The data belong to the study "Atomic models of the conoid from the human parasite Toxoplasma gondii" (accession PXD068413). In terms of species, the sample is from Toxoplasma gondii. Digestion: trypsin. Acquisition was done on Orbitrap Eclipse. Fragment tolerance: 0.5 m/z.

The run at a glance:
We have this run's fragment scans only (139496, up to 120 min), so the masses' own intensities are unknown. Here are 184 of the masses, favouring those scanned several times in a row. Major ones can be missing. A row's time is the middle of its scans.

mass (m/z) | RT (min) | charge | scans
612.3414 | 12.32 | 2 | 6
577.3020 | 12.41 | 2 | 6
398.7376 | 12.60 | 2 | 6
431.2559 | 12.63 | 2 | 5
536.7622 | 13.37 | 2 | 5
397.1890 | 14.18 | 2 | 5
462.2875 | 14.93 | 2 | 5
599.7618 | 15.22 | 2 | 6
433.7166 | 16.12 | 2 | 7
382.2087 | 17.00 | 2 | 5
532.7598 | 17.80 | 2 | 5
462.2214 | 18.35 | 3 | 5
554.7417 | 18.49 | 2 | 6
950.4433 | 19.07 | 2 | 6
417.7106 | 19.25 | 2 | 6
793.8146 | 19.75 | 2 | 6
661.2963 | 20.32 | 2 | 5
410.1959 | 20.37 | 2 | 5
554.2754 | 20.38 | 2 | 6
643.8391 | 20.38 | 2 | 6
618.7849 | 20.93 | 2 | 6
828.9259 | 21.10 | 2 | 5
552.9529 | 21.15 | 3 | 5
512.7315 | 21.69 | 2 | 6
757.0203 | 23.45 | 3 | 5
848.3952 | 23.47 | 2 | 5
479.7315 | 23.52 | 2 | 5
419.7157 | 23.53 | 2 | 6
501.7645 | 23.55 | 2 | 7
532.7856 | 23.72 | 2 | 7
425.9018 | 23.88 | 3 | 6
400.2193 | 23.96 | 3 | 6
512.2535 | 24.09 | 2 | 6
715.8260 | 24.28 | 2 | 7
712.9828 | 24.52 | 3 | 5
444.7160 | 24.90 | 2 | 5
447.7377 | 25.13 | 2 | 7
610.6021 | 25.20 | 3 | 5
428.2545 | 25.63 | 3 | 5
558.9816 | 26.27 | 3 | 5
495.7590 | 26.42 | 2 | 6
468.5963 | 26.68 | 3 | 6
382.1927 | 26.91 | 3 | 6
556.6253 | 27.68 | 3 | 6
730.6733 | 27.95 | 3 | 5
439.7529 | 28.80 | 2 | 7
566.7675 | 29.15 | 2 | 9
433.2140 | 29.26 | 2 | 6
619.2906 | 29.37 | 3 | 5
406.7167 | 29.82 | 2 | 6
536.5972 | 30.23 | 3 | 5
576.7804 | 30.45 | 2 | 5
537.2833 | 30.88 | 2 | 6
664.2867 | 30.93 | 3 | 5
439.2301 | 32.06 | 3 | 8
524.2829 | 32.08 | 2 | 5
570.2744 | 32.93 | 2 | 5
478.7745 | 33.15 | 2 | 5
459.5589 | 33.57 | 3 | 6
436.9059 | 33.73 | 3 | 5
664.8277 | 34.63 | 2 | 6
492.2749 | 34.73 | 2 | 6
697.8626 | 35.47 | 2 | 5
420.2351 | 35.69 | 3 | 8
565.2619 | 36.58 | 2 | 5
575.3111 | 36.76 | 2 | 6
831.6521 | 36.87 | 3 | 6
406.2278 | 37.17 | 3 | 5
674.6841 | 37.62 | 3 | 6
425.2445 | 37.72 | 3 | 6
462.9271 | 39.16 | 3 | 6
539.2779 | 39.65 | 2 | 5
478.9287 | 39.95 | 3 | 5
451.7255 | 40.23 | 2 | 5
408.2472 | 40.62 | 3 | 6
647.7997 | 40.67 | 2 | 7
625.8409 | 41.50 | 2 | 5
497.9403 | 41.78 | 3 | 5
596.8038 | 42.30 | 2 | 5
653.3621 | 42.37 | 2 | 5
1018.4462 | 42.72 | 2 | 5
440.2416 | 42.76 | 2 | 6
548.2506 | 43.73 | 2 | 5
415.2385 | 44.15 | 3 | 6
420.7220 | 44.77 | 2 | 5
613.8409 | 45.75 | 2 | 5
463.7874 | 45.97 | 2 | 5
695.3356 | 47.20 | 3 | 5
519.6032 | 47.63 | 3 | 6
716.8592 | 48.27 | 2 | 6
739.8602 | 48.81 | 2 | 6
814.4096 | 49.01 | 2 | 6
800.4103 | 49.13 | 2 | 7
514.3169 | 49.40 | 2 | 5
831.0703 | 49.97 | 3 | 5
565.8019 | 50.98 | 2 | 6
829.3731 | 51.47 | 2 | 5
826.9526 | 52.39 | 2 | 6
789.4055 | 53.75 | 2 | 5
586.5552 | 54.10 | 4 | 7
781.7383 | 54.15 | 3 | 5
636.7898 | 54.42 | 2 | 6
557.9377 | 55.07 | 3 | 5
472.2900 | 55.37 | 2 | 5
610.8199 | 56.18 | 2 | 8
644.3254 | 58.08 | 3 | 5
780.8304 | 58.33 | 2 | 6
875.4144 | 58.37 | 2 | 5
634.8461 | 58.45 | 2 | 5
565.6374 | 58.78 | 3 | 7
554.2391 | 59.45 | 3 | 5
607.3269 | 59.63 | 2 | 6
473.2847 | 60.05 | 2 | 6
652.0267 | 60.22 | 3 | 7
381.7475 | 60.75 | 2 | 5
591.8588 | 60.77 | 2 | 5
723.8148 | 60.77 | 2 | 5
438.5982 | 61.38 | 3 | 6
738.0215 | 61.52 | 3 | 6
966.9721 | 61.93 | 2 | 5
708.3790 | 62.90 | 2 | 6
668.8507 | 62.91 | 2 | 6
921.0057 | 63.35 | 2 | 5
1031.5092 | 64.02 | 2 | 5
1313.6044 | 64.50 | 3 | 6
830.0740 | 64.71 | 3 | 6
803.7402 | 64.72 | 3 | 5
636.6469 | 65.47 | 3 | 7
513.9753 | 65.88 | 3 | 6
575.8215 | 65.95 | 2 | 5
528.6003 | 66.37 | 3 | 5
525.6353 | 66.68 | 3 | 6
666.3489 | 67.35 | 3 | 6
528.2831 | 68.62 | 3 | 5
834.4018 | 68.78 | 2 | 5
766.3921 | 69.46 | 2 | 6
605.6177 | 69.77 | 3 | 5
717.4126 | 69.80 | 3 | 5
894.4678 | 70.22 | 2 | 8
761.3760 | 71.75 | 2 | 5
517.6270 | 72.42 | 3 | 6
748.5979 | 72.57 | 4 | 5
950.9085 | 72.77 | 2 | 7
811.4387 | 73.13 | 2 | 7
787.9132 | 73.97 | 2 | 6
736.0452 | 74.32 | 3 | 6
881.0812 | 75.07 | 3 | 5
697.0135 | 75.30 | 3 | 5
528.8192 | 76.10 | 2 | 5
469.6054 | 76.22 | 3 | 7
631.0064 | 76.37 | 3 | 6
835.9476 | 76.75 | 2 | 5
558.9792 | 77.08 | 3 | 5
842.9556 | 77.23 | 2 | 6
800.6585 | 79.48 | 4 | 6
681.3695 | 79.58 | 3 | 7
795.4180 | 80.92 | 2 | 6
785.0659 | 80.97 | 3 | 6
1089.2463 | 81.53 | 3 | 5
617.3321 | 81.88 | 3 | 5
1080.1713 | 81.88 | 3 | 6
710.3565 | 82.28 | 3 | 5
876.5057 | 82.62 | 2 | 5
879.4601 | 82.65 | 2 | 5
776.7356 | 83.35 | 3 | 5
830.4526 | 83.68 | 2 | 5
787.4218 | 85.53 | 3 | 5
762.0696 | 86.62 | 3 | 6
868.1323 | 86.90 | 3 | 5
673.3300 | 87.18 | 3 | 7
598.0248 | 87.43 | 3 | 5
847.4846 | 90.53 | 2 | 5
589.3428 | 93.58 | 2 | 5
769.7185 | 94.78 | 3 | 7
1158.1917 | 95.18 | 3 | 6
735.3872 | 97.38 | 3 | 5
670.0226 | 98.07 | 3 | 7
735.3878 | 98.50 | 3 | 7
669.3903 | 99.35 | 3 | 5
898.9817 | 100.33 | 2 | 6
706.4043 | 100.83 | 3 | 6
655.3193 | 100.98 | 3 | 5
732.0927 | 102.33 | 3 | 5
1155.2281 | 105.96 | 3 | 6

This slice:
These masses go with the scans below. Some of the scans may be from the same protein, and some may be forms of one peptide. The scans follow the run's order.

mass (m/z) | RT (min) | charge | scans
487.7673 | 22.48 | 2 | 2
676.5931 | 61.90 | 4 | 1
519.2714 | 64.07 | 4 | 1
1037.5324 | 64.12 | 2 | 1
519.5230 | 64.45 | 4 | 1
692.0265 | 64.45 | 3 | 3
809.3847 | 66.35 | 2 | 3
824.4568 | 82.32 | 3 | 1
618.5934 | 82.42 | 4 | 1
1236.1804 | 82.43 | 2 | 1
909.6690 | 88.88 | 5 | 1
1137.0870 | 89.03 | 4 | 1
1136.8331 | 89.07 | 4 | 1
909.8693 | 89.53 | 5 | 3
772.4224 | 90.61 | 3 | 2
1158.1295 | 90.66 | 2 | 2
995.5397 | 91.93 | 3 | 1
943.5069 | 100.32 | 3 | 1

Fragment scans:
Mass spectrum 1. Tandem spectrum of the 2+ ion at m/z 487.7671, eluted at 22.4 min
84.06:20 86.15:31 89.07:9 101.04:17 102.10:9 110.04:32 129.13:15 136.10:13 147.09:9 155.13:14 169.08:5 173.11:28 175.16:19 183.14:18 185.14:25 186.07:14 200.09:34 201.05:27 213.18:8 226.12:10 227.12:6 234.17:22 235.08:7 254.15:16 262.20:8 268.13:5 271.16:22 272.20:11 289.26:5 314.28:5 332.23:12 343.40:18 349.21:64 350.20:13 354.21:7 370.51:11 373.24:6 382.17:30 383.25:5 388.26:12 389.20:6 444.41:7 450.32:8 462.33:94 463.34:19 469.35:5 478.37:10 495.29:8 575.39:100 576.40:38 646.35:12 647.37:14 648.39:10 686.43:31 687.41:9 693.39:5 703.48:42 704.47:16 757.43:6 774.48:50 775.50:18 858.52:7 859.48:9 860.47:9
Leading candidate: EAAQLLSSR, 99%
Protein: Bax inhibitor 1, related protein (TGME49_255895, S8F3E8)
What each peak is: 175.16: y1 +R, 262.20: y2 +S, 349.21: y3 +S, 462.33: y4 +L, 575.39: y5 +L, 703.48: y6 +Q, 774.48: y7 +A, 272.20: b3 +EAA, 332.23: y3-NH3, 444.41: y4-H2O, 686.43: y6-NH3, 757.43: y7-NH3, 183.14: b2-H2O, 254.15: b3-H2O, 382.17: b4-H2O, 495.29: b5-H2O, 173.11: a2, 86.15: imm L/I, 350.20: y3 M+1, 463.34: y4 M+1, 576.40: y5 M+1, 687.41: y6-NH3 M+1, 704.47: y6 M+1, 775.50: y7 M+1

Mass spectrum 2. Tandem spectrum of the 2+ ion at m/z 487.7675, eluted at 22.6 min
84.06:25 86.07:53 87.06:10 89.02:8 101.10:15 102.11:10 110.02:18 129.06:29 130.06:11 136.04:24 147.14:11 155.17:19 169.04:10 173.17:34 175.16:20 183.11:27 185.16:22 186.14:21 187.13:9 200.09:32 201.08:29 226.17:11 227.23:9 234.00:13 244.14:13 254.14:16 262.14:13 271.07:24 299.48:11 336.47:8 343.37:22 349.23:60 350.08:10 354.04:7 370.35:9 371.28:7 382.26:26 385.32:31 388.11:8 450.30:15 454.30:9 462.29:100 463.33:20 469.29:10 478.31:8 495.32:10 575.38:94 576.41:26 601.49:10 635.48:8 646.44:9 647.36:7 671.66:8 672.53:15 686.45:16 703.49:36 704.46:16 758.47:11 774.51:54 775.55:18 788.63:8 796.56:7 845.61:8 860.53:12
Same precursor as scan 1 and at about the same time. Shared peaks include that scan's y1, y2, y3, y4, y5, y6 and y7.
Leading candidate: EAAQLLSSR, 99%
Protein: Bax inhibitor 1, related protein (TGME49_255895, S8F3E8)
What each peak is: 175.16: y1 +R, 262.14: y2 +S, 349.23: y3 +S, 462.29: y4 +L, 575.38: y5 +L, 703.49: y6 +Q, 774.51: y7 +A, 845.61: y8 +A, 201.08: b2 +EA, 686.45: y6-NH3, 183.11: b2-H2O, 254.14: b3-H2O, 382.26: b4-H2O, 495.32: b5-H2O, 173.17: a2, 244.14: a3 or y2-H2O, 86.07: imm L/I, 350.08: y3 M+1, 463.33: y4 M+1, 576.41: y5 M+1, 704.46: y6 M+1, 775.55: y7 M+1

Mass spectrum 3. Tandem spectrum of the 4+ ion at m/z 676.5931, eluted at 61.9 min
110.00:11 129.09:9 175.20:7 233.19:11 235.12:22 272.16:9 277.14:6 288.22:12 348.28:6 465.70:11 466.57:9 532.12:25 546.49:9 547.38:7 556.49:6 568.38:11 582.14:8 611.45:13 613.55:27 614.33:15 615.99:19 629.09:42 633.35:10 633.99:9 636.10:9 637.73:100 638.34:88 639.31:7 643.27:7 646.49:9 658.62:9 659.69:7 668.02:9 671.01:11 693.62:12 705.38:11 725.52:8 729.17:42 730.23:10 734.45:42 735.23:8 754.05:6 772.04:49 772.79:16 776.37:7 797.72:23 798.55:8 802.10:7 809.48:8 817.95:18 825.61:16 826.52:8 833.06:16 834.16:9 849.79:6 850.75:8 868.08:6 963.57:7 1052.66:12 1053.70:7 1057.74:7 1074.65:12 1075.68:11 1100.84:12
Leading candidate: GVPHLSTFSLAHAEPGGDIERDEIR, 99%
Protein: Bax inhibitor 1, related protein (TGME49_255895, S8F3E8)
What each peak is: 175.20: y1 +R, 288.22: y2 +I, 629.09: y11^2, 693.62: y12^2 +E, 729.17: y13^2 +A, 797.72: y14^2 +H, 833.06: y15^2 +A, 705.38: y19^3, 1100.84: y20^2 +S, 734.45: y20^3, 772.04: y21^3 +L, 849.79: y23^3 +PH, 772.79: b15^2, 129.09: a2, 532.12: y4 or y14^3, 110.00: imm H

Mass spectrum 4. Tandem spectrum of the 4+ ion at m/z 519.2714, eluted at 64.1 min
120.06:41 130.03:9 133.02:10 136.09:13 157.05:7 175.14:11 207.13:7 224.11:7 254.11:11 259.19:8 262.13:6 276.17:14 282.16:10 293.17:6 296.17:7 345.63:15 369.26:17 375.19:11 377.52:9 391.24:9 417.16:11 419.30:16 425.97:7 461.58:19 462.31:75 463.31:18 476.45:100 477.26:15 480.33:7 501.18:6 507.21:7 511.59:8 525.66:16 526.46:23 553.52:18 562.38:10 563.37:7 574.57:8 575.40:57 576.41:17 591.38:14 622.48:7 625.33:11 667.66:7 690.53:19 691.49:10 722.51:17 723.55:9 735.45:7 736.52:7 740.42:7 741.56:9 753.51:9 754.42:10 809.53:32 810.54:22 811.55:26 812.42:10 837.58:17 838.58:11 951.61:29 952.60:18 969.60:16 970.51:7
Leading candidate: RPHSIVFNPGC(+57.02)SFLSVTR, 99%
Protein: Bax inhibitor 1, related protein (TGME49_255895, S8F3E8)
What each peak is: 175.14: y1 +R, 276.17: y2 +T, 375.19: y3 +V, 462.31: y4 +S, 575.40: y5 +L, 722.51: y6 +F, 809.53: y7 +S, 969.60: y8 +C(+57.02), 562.38: y10^2 +PG, 254.11: b2 +RP, 391.24: b3 +H, 591.38: b5 +SI, 296.17: b5^2, 690.53: b6 +V, 837.58: b7 +F, 419.30: b7^2, 951.61: b8 +N, 476.45: b8^2, 259.19: y2-NH3, 741.56: b13-H2O^2, 553.52: b10^2 or y10-H2O^2, 120.06: imm F, 463.31: y4 M+1, 576.41: y5 M+1, 691.49: b6 M+1, 723.55: y6 M+1, 838.58: b7 M+1, 952.60: b8 M+1, 970.51: y8 M+1

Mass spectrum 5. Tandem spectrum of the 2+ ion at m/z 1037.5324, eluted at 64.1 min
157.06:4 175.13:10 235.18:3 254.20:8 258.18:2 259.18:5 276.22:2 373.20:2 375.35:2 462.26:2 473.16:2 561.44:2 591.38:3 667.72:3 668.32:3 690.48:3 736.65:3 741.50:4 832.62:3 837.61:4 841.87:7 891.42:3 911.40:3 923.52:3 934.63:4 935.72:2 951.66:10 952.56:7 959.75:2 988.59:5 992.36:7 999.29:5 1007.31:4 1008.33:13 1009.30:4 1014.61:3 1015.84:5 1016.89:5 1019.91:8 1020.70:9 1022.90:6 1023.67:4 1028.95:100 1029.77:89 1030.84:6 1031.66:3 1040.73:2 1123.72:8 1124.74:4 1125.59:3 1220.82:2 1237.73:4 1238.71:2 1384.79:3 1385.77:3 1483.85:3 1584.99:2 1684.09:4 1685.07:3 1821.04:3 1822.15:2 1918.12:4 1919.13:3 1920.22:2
The same neutral mass as scan 4, in a different charge state and at about the same time. Shared peaks include that scan's b5, b6, b7, b8, y1, y2, y3 and y4.
Leading candidate: RPHSIVFNPGC(+57.02)SFLSVTR, 99%
Protein: Bax inhibitor 1, related protein (TGME49_255895, S8F3E8)
What each peak is: 175.13: y1 +R, 276.22: y2 +T, 375.35: y3 +V, 462.26: y4 +S, 1123.72: y10, 1384.79: y12 +FN, 1483.85: y13 +V, 1684.09: y15 +SI, 1821.04: y16 +H, 1918.12: y17 +P, 959.75: y17^2, 254.20: b2 +RP, 591.38: b5 +HSI, 690.48: b6 +V, 837.61: b7 +F, 951.66: b8 +N, 258.18: y2-H2O, 259.18: y2-NH3, 1220.82: y11-NH3, 373.20: b3-H2O, 934.63: b8-NH3, 923.52: a8, 1020.70: a9, 1584.99: a14, 1028.95: parent-H2O^2, 935.72: b8-NH3 M+1, 1124.74: y10 M+1, 1385.77: y12 M+1, 1685.07: y15 M+1, 1822.15: y16 M+1, 1919.13: y17 M+1

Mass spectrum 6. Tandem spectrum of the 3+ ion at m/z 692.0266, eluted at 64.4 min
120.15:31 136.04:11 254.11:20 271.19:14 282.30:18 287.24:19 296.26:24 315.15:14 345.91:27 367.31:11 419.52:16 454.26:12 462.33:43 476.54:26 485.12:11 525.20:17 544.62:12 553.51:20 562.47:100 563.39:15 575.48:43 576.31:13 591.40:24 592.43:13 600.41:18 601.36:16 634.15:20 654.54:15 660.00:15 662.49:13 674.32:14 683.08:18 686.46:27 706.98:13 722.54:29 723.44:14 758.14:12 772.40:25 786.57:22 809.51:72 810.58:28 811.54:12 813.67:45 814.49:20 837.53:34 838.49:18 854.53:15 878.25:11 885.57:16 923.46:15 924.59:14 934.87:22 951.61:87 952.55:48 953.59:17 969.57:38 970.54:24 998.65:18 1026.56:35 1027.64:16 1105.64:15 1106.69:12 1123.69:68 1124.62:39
The same neutral mass as scan 4, in a different charge state and at about the same time. The peaks in common include that scan's b8, b8^2, y4, y5, y6, y7, y8 and y10^2.
Leading candidate: RPHSIVFNPGC(+57.02)SFLSVTR, 99%
Protein: Bax inhibitor 1, related protein (TGME49_255895, S8F3E8)
What each peak is: 462.33: y4, 575.48: y5 +L, 722.54: y6 +F, 809.51: y7 +S, 969.57: y8 +C(+57.02), 1026.56: y9 +G, 1123.69: y10 +P, 562.47: y10^2, 254.11: b2 +RP, 591.40: b5 +HSI, 296.26: b5^2, 345.91: b6^2 +V, 837.53: b7 +F, 419.52: b7^2, 951.61: b8 +N, 476.54: b8^2, 525.20: b9^2 +P, 1105.64: b10 +G, 662.49: a6, 553.51: b10^2 or y10-H2O^2, 120.15: imm F, 576.31: y5 M+1, 723.44: y6 M+1, 810.58: y7 M+1, 838.49: b7 M+1, 952.55: b8 M+1, 970.54: y8 M+1, 1027.64: y9 M+1, 1106.69: b10 M+1, 1124.62: y10 M+1

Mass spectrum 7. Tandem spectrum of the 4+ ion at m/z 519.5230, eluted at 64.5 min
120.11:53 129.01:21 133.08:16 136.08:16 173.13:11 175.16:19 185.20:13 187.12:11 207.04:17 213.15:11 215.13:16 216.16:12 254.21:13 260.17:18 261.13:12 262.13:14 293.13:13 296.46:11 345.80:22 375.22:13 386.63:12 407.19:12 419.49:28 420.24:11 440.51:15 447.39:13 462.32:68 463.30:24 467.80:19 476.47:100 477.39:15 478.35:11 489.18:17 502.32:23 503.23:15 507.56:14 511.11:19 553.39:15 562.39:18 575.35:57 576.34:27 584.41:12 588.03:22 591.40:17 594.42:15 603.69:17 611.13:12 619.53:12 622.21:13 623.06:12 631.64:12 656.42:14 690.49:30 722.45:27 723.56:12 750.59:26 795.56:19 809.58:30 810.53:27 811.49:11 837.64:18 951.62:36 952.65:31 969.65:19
Leading candidate: RPHSIVFNPGC(+57.02)SFLSVTR selected as M+1, 99%
Protein: Bax inhibitor 1, related protein (TGME49_255895, S8F3E8)
What each peak is: 175.16: y1 +R, 375.22: y3 +VT, 462.32: y4 +S, 575.35: y5 +L, 722.45: y6 +F, 969.65: y8 +C(+57.02)S, 562.39: y10^2 +PG, 619.53: y11^2 +N, 254.21: b2 +RP, 591.40: b5 +HSI, 296.46: b5^2, 690.49: b6 +V, 345.80: b6^2, 419.49: b7^2 +F, 951.62: b8 +N, 476.47: b8^2, 750.59: b13^2, 553.39: b10^2 or y10-H2O^2, 809.58: y7 or a7, 120.11: imm F, 463.30: y4 M+1, 576.34: y5 M+1, 723.56: y6 M+1

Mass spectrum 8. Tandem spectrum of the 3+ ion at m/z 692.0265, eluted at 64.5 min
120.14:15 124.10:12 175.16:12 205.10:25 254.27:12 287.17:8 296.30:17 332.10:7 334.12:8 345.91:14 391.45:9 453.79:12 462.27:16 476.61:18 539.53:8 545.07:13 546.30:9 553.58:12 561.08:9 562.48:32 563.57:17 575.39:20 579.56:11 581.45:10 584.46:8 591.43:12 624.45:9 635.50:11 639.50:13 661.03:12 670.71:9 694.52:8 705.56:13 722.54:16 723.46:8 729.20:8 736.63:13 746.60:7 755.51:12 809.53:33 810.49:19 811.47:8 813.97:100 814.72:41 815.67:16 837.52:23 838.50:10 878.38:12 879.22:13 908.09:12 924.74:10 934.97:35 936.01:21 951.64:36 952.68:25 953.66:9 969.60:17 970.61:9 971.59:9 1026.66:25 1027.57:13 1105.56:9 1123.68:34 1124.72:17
Same precursor as scan 6 and at about the same time. The peaks in common include scan 6's y4, y5, y6, y7, y8, y9, y10 and y10^2.
Leading candidate: RPHSIVFNPGC(+57.02)SFLSVTR, 99%
Protein: Bax inhibitor 1, related protein (TGME49_255895, S8F3E8)
What each peak is: 175.16: y1 +R, 462.27: y4 +SVT, 575.39: y5 +L, 722.54: y6 +F, 809.53: y7 +S, 969.60: y8 +C(+57.02), 1026.66: y9 +G, 1123.68: y10 +P, 562.48: y10^2, 254.27: b2 +RP, 391.45: b3 +H, 591.43: b5 +SI, 296.30: b5^2, 345.91: b6^2 +V, 837.52: b7 +F, 951.64: b8 +N, 476.61: b8^2, 624.45: b11-H2O^2, 553.58: b10^2 or y10-H2O^2, 120.14: imm F, 723.46: y6 M+1, 810.49: y7 M+1, 838.50: b7 M+1, 952.68: b8 M+1, 970.61: y8 M+1, 1027.57: y9 M+1, 1124.72: y10 M+1

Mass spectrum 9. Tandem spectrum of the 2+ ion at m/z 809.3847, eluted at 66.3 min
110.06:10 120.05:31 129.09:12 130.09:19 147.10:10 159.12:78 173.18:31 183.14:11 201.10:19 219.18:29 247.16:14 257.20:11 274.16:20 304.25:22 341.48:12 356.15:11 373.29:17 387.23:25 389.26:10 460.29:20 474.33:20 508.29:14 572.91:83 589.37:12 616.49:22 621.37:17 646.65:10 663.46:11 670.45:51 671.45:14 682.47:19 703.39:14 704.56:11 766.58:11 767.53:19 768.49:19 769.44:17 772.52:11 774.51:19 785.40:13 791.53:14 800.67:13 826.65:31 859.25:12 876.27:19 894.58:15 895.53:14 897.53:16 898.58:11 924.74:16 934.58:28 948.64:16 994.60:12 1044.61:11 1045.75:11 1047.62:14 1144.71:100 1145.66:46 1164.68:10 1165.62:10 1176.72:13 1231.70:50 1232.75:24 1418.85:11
Leading candidate: SLWSPLC(+57.02)NAESPEK, 99%
Protein: Bax inhibitor 1, related protein (TGME49_255895, S8F3E8)
What each peak is: 147.10: y1 +K, 373.29: y3 +PE, 460.29: y4 +S, 589.37: y5 +E, 774.51: y7 +NA, 934.58: y8 +C(+57.02), 1047.62: y9 +L, 1144.71: y10 +P, 572.91: y10^2, 1231.70: y11 +S, 616.49: y11^2, 201.10: b2 +SL, 387.23: b3 +W, 474.33: b4 +S, 183.14: b2-H2O, 173.18: a2, 800.67: parent-H2O^2, 159.12: imm W, 1145.66: y10 M+1, 1232.75: y11 M+1

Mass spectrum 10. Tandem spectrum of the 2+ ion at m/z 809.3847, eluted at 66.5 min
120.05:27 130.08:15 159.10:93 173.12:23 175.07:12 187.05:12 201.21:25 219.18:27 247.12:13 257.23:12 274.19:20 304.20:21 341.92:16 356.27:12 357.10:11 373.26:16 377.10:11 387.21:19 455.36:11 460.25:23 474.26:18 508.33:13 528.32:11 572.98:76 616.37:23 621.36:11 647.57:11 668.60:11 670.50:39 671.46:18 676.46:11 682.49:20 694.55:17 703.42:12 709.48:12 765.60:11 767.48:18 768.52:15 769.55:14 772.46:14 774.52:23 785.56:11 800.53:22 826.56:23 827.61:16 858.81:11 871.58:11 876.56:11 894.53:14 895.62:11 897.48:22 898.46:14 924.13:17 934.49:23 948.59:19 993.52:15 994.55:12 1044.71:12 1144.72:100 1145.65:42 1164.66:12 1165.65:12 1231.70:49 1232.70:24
The same precursor as scan 9 and at about the same time. The peaks in common include that scan's y3, y4, y7, y8, y10, y10^2, y11 and y11^2.
Leading candidate: SLWSPLC(+57.02)NAESPEK, 99%
Protein: Bax inhibitor 1, related protein (TGME49_255895, S8F3E8)
What each peak is: 373.26: y3 +PEK, 460.25: y4 +S, 774.52: y7 +NAE, 934.49: y8 +C(+57.02), 1144.72: y10 +PL, 572.98: y10^2, 1231.70: y11 +S, 616.37: y11^2, 709.48: y12^2 +W, 201.21: b2 +SL, 387.21: b3 +W, 474.26: b4 +S, 130.08: y1-NH3, 356.27: y3-NH3, 826.56: b7-H2O, 173.12: a2, 800.53: parent-H2O^2, 159.10: imm W, 1145.65: y10 M+1, 1232.70: y11 M+1

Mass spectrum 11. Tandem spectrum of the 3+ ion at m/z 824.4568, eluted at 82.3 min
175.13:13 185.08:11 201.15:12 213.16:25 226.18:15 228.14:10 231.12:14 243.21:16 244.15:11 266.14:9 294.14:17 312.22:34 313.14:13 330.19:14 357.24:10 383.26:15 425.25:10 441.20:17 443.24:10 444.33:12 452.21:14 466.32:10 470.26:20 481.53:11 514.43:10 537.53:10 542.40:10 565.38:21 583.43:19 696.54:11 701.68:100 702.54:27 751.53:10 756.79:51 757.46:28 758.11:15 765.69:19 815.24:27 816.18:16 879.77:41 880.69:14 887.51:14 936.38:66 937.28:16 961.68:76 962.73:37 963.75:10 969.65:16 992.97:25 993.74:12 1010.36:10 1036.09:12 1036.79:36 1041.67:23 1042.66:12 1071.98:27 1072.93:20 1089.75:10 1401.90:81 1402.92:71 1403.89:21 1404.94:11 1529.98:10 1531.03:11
Leading candidate: ETVASLLEVQPSGAQPLSVVYKR, 99%
Protein: Bax inhibitor 1, related protein (TGME49_255895, S8F3E8)
What each peak is: 175.13: y1 +R, 466.32: y3 +YK, 565.38: y4 +V, 751.53: y6 +SV, 961.68: y8 +PL, 481.53: y8^2, 1089.75: y9 +Q, 1401.90: y13, 701.68: y13^2, 1529.98: y14 +Q, 765.69: y14^2, 815.24: y15^2 +V, 879.77: y16^2 +E, 936.38: y17^2 +L, 992.97: y18^2 +L, 1036.09: y19^2 +S, 1071.98: y20^2 +A, 231.12: b2 +ET, 330.19: b3 +V, 756.79: y14-H2O^2, 213.16: b2-H2O, 312.22: b3-H2O, 383.26: b4-H2O, 470.26: b5-H2O, 583.43: b6-H2O, 696.54: b7-H2O, 962.73: y8 M+1, 1402.92: y13 M+1, 1531.03: y14 M+1

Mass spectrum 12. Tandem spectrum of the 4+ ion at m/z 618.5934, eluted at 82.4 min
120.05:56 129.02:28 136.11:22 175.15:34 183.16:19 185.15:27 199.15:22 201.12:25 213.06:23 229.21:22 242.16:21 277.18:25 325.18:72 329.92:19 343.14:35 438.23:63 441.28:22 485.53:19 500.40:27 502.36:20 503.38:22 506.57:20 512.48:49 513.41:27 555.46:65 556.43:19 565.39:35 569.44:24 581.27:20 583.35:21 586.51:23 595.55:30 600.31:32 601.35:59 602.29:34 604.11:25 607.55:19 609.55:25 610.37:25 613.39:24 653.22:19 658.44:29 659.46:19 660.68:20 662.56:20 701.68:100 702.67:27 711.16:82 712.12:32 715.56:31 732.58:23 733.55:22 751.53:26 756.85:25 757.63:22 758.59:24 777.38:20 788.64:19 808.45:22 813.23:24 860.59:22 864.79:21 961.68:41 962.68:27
The same neutral mass as scan 11, at another charge and at about the same time. The peaks in common include that scan's y1, y4, y6, y8 and y13^2.
Leading candidate: ETVASLLEVQPSGAQPLSVVYKR, 99%
Protein: Bax inhibitor 1, related protein (TGME49_255895, S8F3E8)
What each peak is: 175.15: y1 +R, 565.39: y4 +VYK, 751.53: y6 +SV, 961.68: y8 +PL, 609.55: y11^2 +GAQ, 653.22: y12^2 +S, 701.68: y13^2 +P, 601.35: b6, 583.35: b6-H2O, 136.11: imm Y, 962.68: y8 M+1

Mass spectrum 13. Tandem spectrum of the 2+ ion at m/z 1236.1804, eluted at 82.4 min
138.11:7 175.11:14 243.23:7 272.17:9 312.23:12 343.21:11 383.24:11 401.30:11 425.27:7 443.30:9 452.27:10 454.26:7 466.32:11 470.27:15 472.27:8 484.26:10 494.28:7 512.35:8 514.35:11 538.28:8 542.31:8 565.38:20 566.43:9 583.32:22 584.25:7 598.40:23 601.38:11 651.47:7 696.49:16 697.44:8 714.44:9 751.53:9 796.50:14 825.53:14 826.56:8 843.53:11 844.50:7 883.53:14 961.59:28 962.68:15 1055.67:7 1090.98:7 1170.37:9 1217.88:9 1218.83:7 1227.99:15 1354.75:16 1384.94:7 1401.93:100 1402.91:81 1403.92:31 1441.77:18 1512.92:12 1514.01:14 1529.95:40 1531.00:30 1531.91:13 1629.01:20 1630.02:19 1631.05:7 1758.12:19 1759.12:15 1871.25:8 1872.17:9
Same neutral mass as scan 12, at another charge and at about the same time. Recurring here: that scan's b6, y1, y4, y6 and y8.
Leading candidate: ETVASLLEVQPSGAQPLSVVYKR, 99%
Protein: Bax inhibitor 1, related protein (TGME49_255895, S8F3E8)
What each peak is: 175.11: y1 +R, 466.32: y3 +YK, 565.38: y4 +V, 751.53: y6 +SV, 961.59: y8 +PL, 1217.88: y11 +GAQ, 1401.93: y13 +PS, 1529.95: y14 +Q, 1629.01: y15 +V, 1758.12: y16 +E, 1871.25: y17 +L, 401.30: b4, 601.38: b6 +SL, 714.44: b7 +L, 843.53: b8 +E, 1384.94: y13-NH3, 1512.92: y14-NH3, 312.23: b3-H2O, 383.24: b4-H2O, 470.27: b5-H2O, 583.32: b6-H2O, 696.49: b7-H2O, 825.53: b8-H2O, 1354.75: a14, 566.43: y4 M+1, 584.25: b6-H2O M+1, 697.44: b7-H2O M+1, 826.56: b8-H2O M+1, 844.50: b8 M+1, 962.68: y8 M+1, 1218.83: y11 M+1, 1402.91: y13 M+1, 1514.01: y14-NH3 M+1, 1531.00: y14 M+1, 1630.02: y15 M+1, 1759.12: y16 M+1, 1872.17: y17 M+1

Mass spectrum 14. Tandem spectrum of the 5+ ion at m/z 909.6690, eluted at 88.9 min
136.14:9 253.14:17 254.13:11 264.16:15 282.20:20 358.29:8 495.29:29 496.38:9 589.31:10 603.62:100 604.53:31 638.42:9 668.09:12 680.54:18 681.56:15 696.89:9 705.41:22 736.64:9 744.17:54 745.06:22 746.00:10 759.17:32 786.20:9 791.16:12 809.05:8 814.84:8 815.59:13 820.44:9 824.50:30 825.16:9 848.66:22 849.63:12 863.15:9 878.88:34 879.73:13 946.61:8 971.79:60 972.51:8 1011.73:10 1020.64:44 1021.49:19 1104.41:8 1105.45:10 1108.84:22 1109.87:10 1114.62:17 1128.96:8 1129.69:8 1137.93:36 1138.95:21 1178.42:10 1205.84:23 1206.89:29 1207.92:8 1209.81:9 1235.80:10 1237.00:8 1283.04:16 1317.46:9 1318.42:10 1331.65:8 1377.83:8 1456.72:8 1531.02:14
Leading candidate: HDLEPLPPSISFRPHHNLADPVYYDM(+15.99)PPSPPYPAPPLLLK, 90%
Protein: Bax inhibitor 1, related protein (TGME49_255895, S8F3E8)
What each peak is: 680.54: y6, 848.66: y8 +PA, 1011.73: y9 +Y, 1108.84: y10 +P, 1205.84: y11 +P, 603.62: y11^2, 744.17: y14^2 +PPS, 1318.42: y35^3, 253.14: b2 +HD, 495.29: b4 +LE, 705.41: b6 +PL, 1137.93: b20^2, 759.17: b20^3, 791.16: b21^3 +P, 1235.80: b22^2 +V, 824.50: b22^3, 1317.46: b23^2 +Y, 878.88: b23^3, 1020.64: b26^3 +YDM(+15.99), 136.14: imm Y, 496.38: b4 M+1, 849.63: y8 M+1, 1109.87: y10 M+1

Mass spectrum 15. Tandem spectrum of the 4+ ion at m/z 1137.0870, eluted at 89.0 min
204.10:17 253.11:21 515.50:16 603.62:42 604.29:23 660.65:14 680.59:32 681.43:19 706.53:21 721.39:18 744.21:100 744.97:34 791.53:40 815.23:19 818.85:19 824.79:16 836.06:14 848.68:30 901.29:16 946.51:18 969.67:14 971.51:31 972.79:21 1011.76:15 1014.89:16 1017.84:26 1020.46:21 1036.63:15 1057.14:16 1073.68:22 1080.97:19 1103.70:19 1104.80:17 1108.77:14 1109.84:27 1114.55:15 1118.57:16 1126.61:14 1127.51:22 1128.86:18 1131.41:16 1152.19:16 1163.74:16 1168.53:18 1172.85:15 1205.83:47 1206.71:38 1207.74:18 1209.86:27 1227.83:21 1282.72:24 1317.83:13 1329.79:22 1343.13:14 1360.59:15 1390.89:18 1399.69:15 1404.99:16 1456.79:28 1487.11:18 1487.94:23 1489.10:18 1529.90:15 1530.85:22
Leading candidate: HDLEPLPPSISFRPHHNLADPVYYDM(+15.99)PPSPPYPAPPLLLK selected as M+1, 55%
Protein: Bax inhibitor 1, related protein (TGME49_255895, S8F3E8), if the peptide is right
What each peak is: 680.59: y6, 848.68: y8 +PA, 1011.76: y9 +Y, 1108.77: y10 +P, 1205.83: y11 +P, 603.62: y11^2, 1487.11: y14 +PPS, 744.21: y14^2, 1343.13: y24^2, 253.11: b2 +HD, 791.53: b21^3, 971.51: b25^3, 1529.90: b26^2 +M(+15.99), 1020.46: b26^3, 1128.86: b20-H2O^2, 1206.71: y11 M+1

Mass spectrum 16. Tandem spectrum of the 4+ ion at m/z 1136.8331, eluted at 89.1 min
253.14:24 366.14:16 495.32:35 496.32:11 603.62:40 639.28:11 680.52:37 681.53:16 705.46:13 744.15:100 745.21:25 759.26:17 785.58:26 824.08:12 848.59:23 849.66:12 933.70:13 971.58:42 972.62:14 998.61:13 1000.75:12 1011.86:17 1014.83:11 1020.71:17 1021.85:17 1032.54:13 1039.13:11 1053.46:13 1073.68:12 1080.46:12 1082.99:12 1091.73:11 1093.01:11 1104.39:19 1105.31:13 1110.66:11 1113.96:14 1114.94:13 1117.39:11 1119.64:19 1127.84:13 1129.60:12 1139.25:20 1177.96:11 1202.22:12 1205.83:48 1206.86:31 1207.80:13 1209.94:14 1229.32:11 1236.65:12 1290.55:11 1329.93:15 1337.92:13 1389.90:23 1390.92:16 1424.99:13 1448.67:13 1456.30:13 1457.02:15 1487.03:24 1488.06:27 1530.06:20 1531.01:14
Same neutral mass as scan 14, at another charge and at about the same time. Shared peaks include scan 14's b2, b4, b6, y6, y8, y11, y11^2 and y14^2.
Leading candidate: HDLEPLPPSISFRPHHNLADPVYYDM(+15.99)PPSPPYPAPPLLLK, 90%
Protein: Bax inhibitor 1, related protein (TGME49_255895, S8F3E8)
What each peak is: 680.52: y6, 848.59: y8 +PA, 1205.83: y11 +PPY, 603.62: y11^2, 1389.90: y13 +PS, 1487.03: y14 +P, 744.15: y14^2, 1229.32: y22^2, 253.14: b2 +HD, 366.14: b3 +L, 495.32: b4 +E, 705.46: b6 +PL, 1456.30: b25^2, 971.58: b25^3, 1530.06: b26^2 +M(+15.99), 1091.73: y10-NH3, 496.32: b4 M+1, 681.53: y6 M+1, 849.66: y8 M+1, 1206.86: y11 M+1, 1390.92: y13 M+1, 1488.06: y14 M+1

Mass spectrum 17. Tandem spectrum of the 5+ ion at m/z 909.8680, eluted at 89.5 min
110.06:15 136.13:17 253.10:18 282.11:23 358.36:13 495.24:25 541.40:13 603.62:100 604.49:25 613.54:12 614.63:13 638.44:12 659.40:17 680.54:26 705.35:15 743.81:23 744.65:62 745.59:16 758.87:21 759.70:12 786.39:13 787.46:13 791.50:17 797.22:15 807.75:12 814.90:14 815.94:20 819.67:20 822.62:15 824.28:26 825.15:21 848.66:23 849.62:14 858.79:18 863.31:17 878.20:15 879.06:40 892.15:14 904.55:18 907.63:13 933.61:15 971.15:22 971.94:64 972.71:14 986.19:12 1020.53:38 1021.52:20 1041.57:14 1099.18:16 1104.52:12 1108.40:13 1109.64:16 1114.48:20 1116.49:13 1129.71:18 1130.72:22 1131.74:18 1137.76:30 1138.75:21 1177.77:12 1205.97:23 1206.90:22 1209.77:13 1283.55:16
Leading candidate: HDLEPLPPSISFRPHHNLADPVYYDM(+15.99)PPSPPYPAPPLLLK selected as M+1, 30%; or HDLEPLPPSISFRPHHN(+0.98)LADPVYYDM(+15.99)PPSPPYPAPPLLLK, 10%
Protein: Bax inhibitor 1, related protein (TGME49_255895, S8F3E8), if the peptide is right
What each peak is, taking the likeliest candidate: 680.54: y6, 848.66: y8 +PA, 1205.97: y11 +PPY, 603.62: y11^2, 253.10: b2 +HD, 495.24: b4 +LE, 705.35: b6 +PL, 1137.76: b20^2, 1020.53: b26^3, 110.06: imm H, 136.13: imm Y, 849.62: y8 M+1

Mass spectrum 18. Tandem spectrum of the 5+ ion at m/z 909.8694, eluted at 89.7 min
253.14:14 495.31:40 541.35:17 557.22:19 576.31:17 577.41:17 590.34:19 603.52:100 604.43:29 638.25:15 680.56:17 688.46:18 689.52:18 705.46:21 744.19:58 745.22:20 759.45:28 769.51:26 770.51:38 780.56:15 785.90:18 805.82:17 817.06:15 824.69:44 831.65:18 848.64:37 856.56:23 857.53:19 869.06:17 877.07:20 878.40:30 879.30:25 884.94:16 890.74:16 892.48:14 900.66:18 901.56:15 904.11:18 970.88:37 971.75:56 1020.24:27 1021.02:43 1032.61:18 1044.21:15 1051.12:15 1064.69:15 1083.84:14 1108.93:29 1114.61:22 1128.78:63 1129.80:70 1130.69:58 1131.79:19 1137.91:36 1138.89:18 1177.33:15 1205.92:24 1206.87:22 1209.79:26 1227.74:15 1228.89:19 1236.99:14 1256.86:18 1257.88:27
Leading candidate: HDLEPLPPSISFRPHHNLADPVYYDM(+15.99)PPSPPYPAPPLLLK selected as M+1, 90%
Protein: Bax inhibitor 1, related protein (TGME49_255895, S8F3E8)
What each peak is: 680.56: y6, 848.64: y8 +PA, 1108.93: y10 +PY, 1205.92: y11 +P, 603.52: y11^2, 744.19: y14^2 +PPS, 253.14: b2 +HD, 495.31: b4 +LE, 705.46: b6 +PL, 1137.91: b20^2, 831.65: y8-NH3, 1128.78: b20-H2O^2, 1177.33: b21-H2O^2, 1206.87: y11 M+1

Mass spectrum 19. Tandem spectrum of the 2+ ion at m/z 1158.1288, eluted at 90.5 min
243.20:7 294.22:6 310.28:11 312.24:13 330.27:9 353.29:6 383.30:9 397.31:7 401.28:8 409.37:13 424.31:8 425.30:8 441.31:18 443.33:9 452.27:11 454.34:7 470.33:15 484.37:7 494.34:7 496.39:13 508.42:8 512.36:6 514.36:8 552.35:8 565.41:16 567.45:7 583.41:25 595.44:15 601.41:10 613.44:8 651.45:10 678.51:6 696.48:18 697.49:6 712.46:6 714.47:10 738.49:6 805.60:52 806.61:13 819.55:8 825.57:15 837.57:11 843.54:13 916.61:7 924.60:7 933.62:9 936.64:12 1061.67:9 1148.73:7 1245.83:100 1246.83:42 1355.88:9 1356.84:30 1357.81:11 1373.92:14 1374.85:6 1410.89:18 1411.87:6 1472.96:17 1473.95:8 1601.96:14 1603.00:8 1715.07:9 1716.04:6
Relative to scan 12, this peptide measures about 156.10 Da lighter. Recurring here: that scan's b6. Shifted by that mass: scan 12's y4 to 409.37 (y3 here), y6 to 595.44 (y5 here), y8 to 805.60 (y7 here).
Leading candidate: ETVASLLEVQPSGAQPLSVVYK, 99%
Protein: Bax inhibitor 1, related protein (TGME49_255895, S8F3E8)
What each peak is: 310.28: y2 +YK, 409.37: y3 +V, 508.42: y4 +V, 595.44: y5 +S, 805.60: y7 +PL, 933.62: y8 +Q, 1061.67: y10 +GA, 1148.73: y11 +S, 1245.83: y12 +P, 1373.92: y13 +Q, 1472.96: y14 +V, 1601.96: y15 +E, 1715.07: y16 +L, 330.27: b3 +ETV, 401.28: b4 +A, 601.41: b6 +SL, 714.47: b7 +L, 843.54: b8 +E, 916.61: y8-NH3, 1355.88: y13-H2O, 1356.84: y13-NH3, 678.51: y13-H2O^2, 312.24: b3-H2O, 383.30: b4-H2O, 470.33: b5-H2O, 583.41: b6-H2O, 696.48: b7-H2O, 825.57: b8-H2O, 924.60: b9-H2O, 806.61: y7 M+1, 1246.83: y12 M+1, 1357.81: y13-NH3 M+1, 1374.85: y13 M+1, 1473.95: y14 M+1, 1603.00: y15 M+1, 1716.04: y16 M+1

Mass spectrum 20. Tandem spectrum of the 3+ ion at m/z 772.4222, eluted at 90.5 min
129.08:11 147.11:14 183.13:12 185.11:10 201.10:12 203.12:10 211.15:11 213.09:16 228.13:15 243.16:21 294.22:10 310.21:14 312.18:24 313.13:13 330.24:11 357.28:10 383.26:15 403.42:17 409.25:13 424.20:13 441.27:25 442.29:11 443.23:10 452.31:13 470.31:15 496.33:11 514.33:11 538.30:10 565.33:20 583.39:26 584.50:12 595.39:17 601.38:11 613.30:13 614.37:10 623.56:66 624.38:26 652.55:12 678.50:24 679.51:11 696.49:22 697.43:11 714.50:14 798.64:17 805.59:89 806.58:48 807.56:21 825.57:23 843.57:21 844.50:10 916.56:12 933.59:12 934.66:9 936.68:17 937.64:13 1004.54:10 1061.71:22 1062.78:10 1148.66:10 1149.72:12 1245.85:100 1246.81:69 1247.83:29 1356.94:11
Same neutral mass as scan 19, in a different charge state and at about the same time. Shared peaks include scan 19's y2, y3, y5, y7, y8, y10, y11 and y12.
Leading candidate: ETVASLLEVQPSGAQPLSVVYK, 99%
Protein: Bax inhibitor 1, related protein (TGME49_255895, S8F3E8)
What each peak is: 147.11: y1 +K, 310.21: y2 +Y, 409.25: y3 +V, 595.39: y5 +SV, 805.59: y7 +PL, 403.42: y7^2, 933.59: y8 +Q, 1004.54: y9 +A, 1061.71: y10 +G, 1148.66: y11 +S, 1245.85: y12 +P, 623.56: y12^2, 330.24: b3 +ETV, 601.38: b6 +ASL, 714.50: b7 +L, 843.57: b8 +E, 916.56: y8-NH3, 678.50: y13-H2O^2, 213.09: b2-H2O, 383.26: b4-H2O, 470.31: b5-H2O, 583.39: b6-H2O, 696.49: b7-H2O, 825.57: b8-H2O, 1149.72: b11-H2O, 203.12: a2, 697.43: b7-H2O M+1, 806.58: y7 M+1, 844.50: b8 M+1, 1062.78: y10 M+1, 1246.81: y12 M+1

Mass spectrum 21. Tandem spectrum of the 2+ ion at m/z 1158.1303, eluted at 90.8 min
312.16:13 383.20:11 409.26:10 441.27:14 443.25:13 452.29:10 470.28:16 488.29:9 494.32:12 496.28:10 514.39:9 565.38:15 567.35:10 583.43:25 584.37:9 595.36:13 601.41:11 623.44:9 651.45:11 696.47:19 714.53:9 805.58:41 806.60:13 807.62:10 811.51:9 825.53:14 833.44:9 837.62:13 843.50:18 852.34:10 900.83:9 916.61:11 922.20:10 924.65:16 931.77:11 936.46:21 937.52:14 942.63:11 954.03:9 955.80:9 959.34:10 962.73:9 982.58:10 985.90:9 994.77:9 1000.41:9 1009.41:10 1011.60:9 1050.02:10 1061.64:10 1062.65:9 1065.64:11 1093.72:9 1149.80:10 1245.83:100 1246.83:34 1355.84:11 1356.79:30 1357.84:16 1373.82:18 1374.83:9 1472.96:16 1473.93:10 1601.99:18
The same neutral mass as scan 20, in a different charge state and at about the same time. Recurring here: that scan's b7, b8, y3, y5, y7, y10, y12 and y12^2.
Leading candidate: ETVASLLEVQPSGAQPLSVVYK, 99%
Protein: Bax inhibitor 1, related protein (TGME49_255895, S8F3E8)
What each peak is: 409.26: y3 +VYK, 595.36: y5 +SV, 805.58: y7 +PL, 1061.64: y10 +GAQ, 1245.83: y12 +PS, 623.44: y12^2, 1373.82: y13 +Q, 1472.96: y14 +V, 1601.99: y15 +E, 1093.72: y21^2, 488.29: b5, 601.41: b6 +L, 714.53: b7 +L, 843.50: b8 +E, 942.63: b9 +V, 916.61: y8-NH3, 1355.84: y13-H2O, 1356.79: y13-NH3, 312.16: b3-H2O, 383.20: b4-H2O, 470.28: b5-H2O, 583.43: b6-H2O, 696.47: b7-H2O, 825.53: b8-H2O, 924.65: b9-H2O, 584.37: b6-H2O M+1, 806.60: y7 M+1, 1062.65: y10 M+1, 1246.83: y12 M+1, 1357.84: y13-NH3 M+1, 1374.83: y13 M+1, 1473.93: y14 M+1

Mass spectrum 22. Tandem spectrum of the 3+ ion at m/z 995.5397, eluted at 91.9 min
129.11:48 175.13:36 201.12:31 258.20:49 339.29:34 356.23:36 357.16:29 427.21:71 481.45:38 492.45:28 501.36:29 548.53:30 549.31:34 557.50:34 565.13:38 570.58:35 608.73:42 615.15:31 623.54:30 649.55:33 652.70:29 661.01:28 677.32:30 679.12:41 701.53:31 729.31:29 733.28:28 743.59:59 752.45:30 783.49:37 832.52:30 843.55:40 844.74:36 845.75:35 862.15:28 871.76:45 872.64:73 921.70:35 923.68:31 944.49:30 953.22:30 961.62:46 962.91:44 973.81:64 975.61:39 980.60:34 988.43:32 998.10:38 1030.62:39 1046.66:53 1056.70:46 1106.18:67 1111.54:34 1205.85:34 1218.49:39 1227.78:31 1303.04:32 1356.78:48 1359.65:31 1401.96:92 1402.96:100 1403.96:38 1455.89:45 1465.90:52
Relative to scan 11, the neutral mass is about 513.25 Da heavier. The peaks in common include scan 11's y1, y8, y13 and y13^2. Moved by the same mass: that scan's b3 to 843.55 (b7 here).
Leading candidate: DEIRETVASLLEVQPSGAQPLSVVYKR, 90%
Protein: Bax inhibitor 1, related protein (TGME49_255895, S8F3E8)
What each peak is: 175.13: y1 +R, 961.62: y8, 1401.96: y13, 701.53: y13^2, 843.55: b7, 501.36: b9^2 +AS, 1227.78: b11 +LL, 1356.78: b12 +E, 679.12: b12^2, 1455.89: b13 +V, 492.45: b9-H2O^2, 1402.96: y13 M+1

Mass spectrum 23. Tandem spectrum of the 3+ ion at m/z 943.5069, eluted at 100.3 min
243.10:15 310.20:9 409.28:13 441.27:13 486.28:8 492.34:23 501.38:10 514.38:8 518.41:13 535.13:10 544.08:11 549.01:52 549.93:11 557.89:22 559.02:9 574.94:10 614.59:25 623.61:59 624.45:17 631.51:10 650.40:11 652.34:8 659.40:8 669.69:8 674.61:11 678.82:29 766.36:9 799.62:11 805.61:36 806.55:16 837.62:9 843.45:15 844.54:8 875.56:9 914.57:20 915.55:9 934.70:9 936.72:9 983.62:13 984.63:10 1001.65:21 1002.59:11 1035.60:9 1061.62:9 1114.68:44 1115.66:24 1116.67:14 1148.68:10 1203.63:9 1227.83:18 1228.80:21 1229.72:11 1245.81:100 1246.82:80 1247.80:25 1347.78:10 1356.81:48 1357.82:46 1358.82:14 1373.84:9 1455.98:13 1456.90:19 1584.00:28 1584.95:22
Relative to scan 22, the neutral mass is about 156.10 Da lighter. The peaks in common include scan 22's b7, b9^2, b12 and b13. Shifted by that mass, divided by the ion's charge: that scan's y8 to 805.61 (y7 here), y13 to 1245.81 (y12 here), y13^2 to 623.61 (y12^2 here).
Leading candidate: DEIRETVASLLEVQPSGAQPLSVVYK, 99%
Protein: Bax inhibitor 1, related protein (TGME49_255895, S8F3E8)
What each peak is: 310.20: y2 +YK, 409.28: y3 +V, 805.61: y7, 1148.68: y11, 574.94: y11^2, 1245.81: y12 +P, 623.61: y12^2, 1373.84: y13 +Q, 514.38: b4, 843.45: b7 +ETV, 914.57: b8 +A, 1001.65: b9 +S, 501.38: b9^2, 1114.68: b10 +L, 557.89: b10^2, 614.59: b11^2 +L, 1356.81: b12 +E, 1455.98: b13 +V, 1228.80: y12-NH3, 983.62: b9-H2O, 549.01: b10-H2O^2, 875.56: b16-H2O^2, 1227.83: b11 or y12-H2O, 1584.00: b14 or y15-H2O, 806.55: y7 M+1, 844.54: b7 M+1, 915.55: b8 M+1, 984.63: b9-H2O M+1, 1002.59: b9 M+1, 1115.66: b10 M+1, 1229.72: y12-NH3 M+1, 1246.82: y12 M+1, 1357.82: b12 M+1

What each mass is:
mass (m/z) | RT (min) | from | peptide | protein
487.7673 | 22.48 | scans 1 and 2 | EAAQLLSSR | Bax inhibitor 1, related protein (S8F3E8)
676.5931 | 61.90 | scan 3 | GVPHLSTFSLAHAEPGGDIERDEIR | Bax inhibitor 1, related protein (S8F3E8)
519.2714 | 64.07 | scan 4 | RPHSIVFNPGC(+57.02)SFLSVTR | Bax inhibitor 1, related protein (S8F3E8)
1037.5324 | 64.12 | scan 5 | RPHSIVFNPGC(+57.02)SFLSVTR | Bax inhibitor 1, related protein (S8F3E8)
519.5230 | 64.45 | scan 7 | RPHSIVFNPGC(+57.02)SFLSVTR selected as M+1 | Bax inhibitor 1, related protein (S8F3E8)
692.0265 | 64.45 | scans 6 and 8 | RPHSIVFNPGC(+57.02)SFLSVTR | Bax inhibitor 1, related protein (S8F3E8)
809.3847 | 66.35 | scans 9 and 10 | SLWSPLC(+57.02)NAESPEK | Bax inhibitor 1, related protein (S8F3E8)
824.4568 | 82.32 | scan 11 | ETVASLLEVQPSGAQPLSVVYKR | Bax inhibitor 1, related protein (S8F3E8)
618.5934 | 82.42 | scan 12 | ETVASLLEVQPSGAQPLSVVYKR | Bax inhibitor 1, related protein (S8F3E8)
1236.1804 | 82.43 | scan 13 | ETVASLLEVQPSGAQPLSVVYKR | Bax inhibitor 1, related protein (S8F3E8)
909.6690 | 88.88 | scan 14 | HDLEPLPPSISFRPHHNLADPVYYDM(+15.99)PPSPPYPAPPLLLK | Bax inhibitor 1, related protein (S8F3E8)
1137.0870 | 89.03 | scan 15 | HDLEPLPPSISFRPHHNLADPVYYDM(+15.99)PPSPPYPAPPLLLK selected as M+1 (uncertain) | Bax inhibitor 1, related protein (S8F3E8), if the peptide is right
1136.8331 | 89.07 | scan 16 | HDLEPLPPSISFRPHHNLADPVYYDM(+15.99)PPSPPYPAPPLLLK | Bax inhibitor 1, related protein (S8F3E8)
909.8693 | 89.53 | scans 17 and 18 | HDLEPLPPSISFRPHHNLADPVYYDM(+15.99)PPSPPYPAPPLLLK selected as M+1 | Bax inhibitor 1, related protein (S8F3E8)
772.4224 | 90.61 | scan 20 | ETVASLLEVQPSGAQPLSVVYK | Bax inhibitor 1, related protein (S8F3E8)
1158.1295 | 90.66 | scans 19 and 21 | ETVASLLEVQPSGAQPLSVVYK | Bax inhibitor 1, related protein (S8F3E8)
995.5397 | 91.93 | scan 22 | DEIRETVASLLEVQPSGAQPLSVVYKR | Bax inhibitor 1, related protein (S8F3E8)
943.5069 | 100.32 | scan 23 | DEIRETVASLLEVQPSGAQPLSVVYK | Bax inhibitor 1, related protein (S8F3E8)

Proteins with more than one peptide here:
- Scans 1, 2, 3, 4, 5, 6, 7, 8, 9, 10, 11, 12, 13, 14, 16, 18, 19, 20, 21, 22 and 23: 9 peptides of Bax inhibitor 1, related protein (TGME49_255895, S8F3E8). These scans cover residues 77-164, 171-202 and 244-252 of its 556 residues. Scans 15 and 17 may belong here too.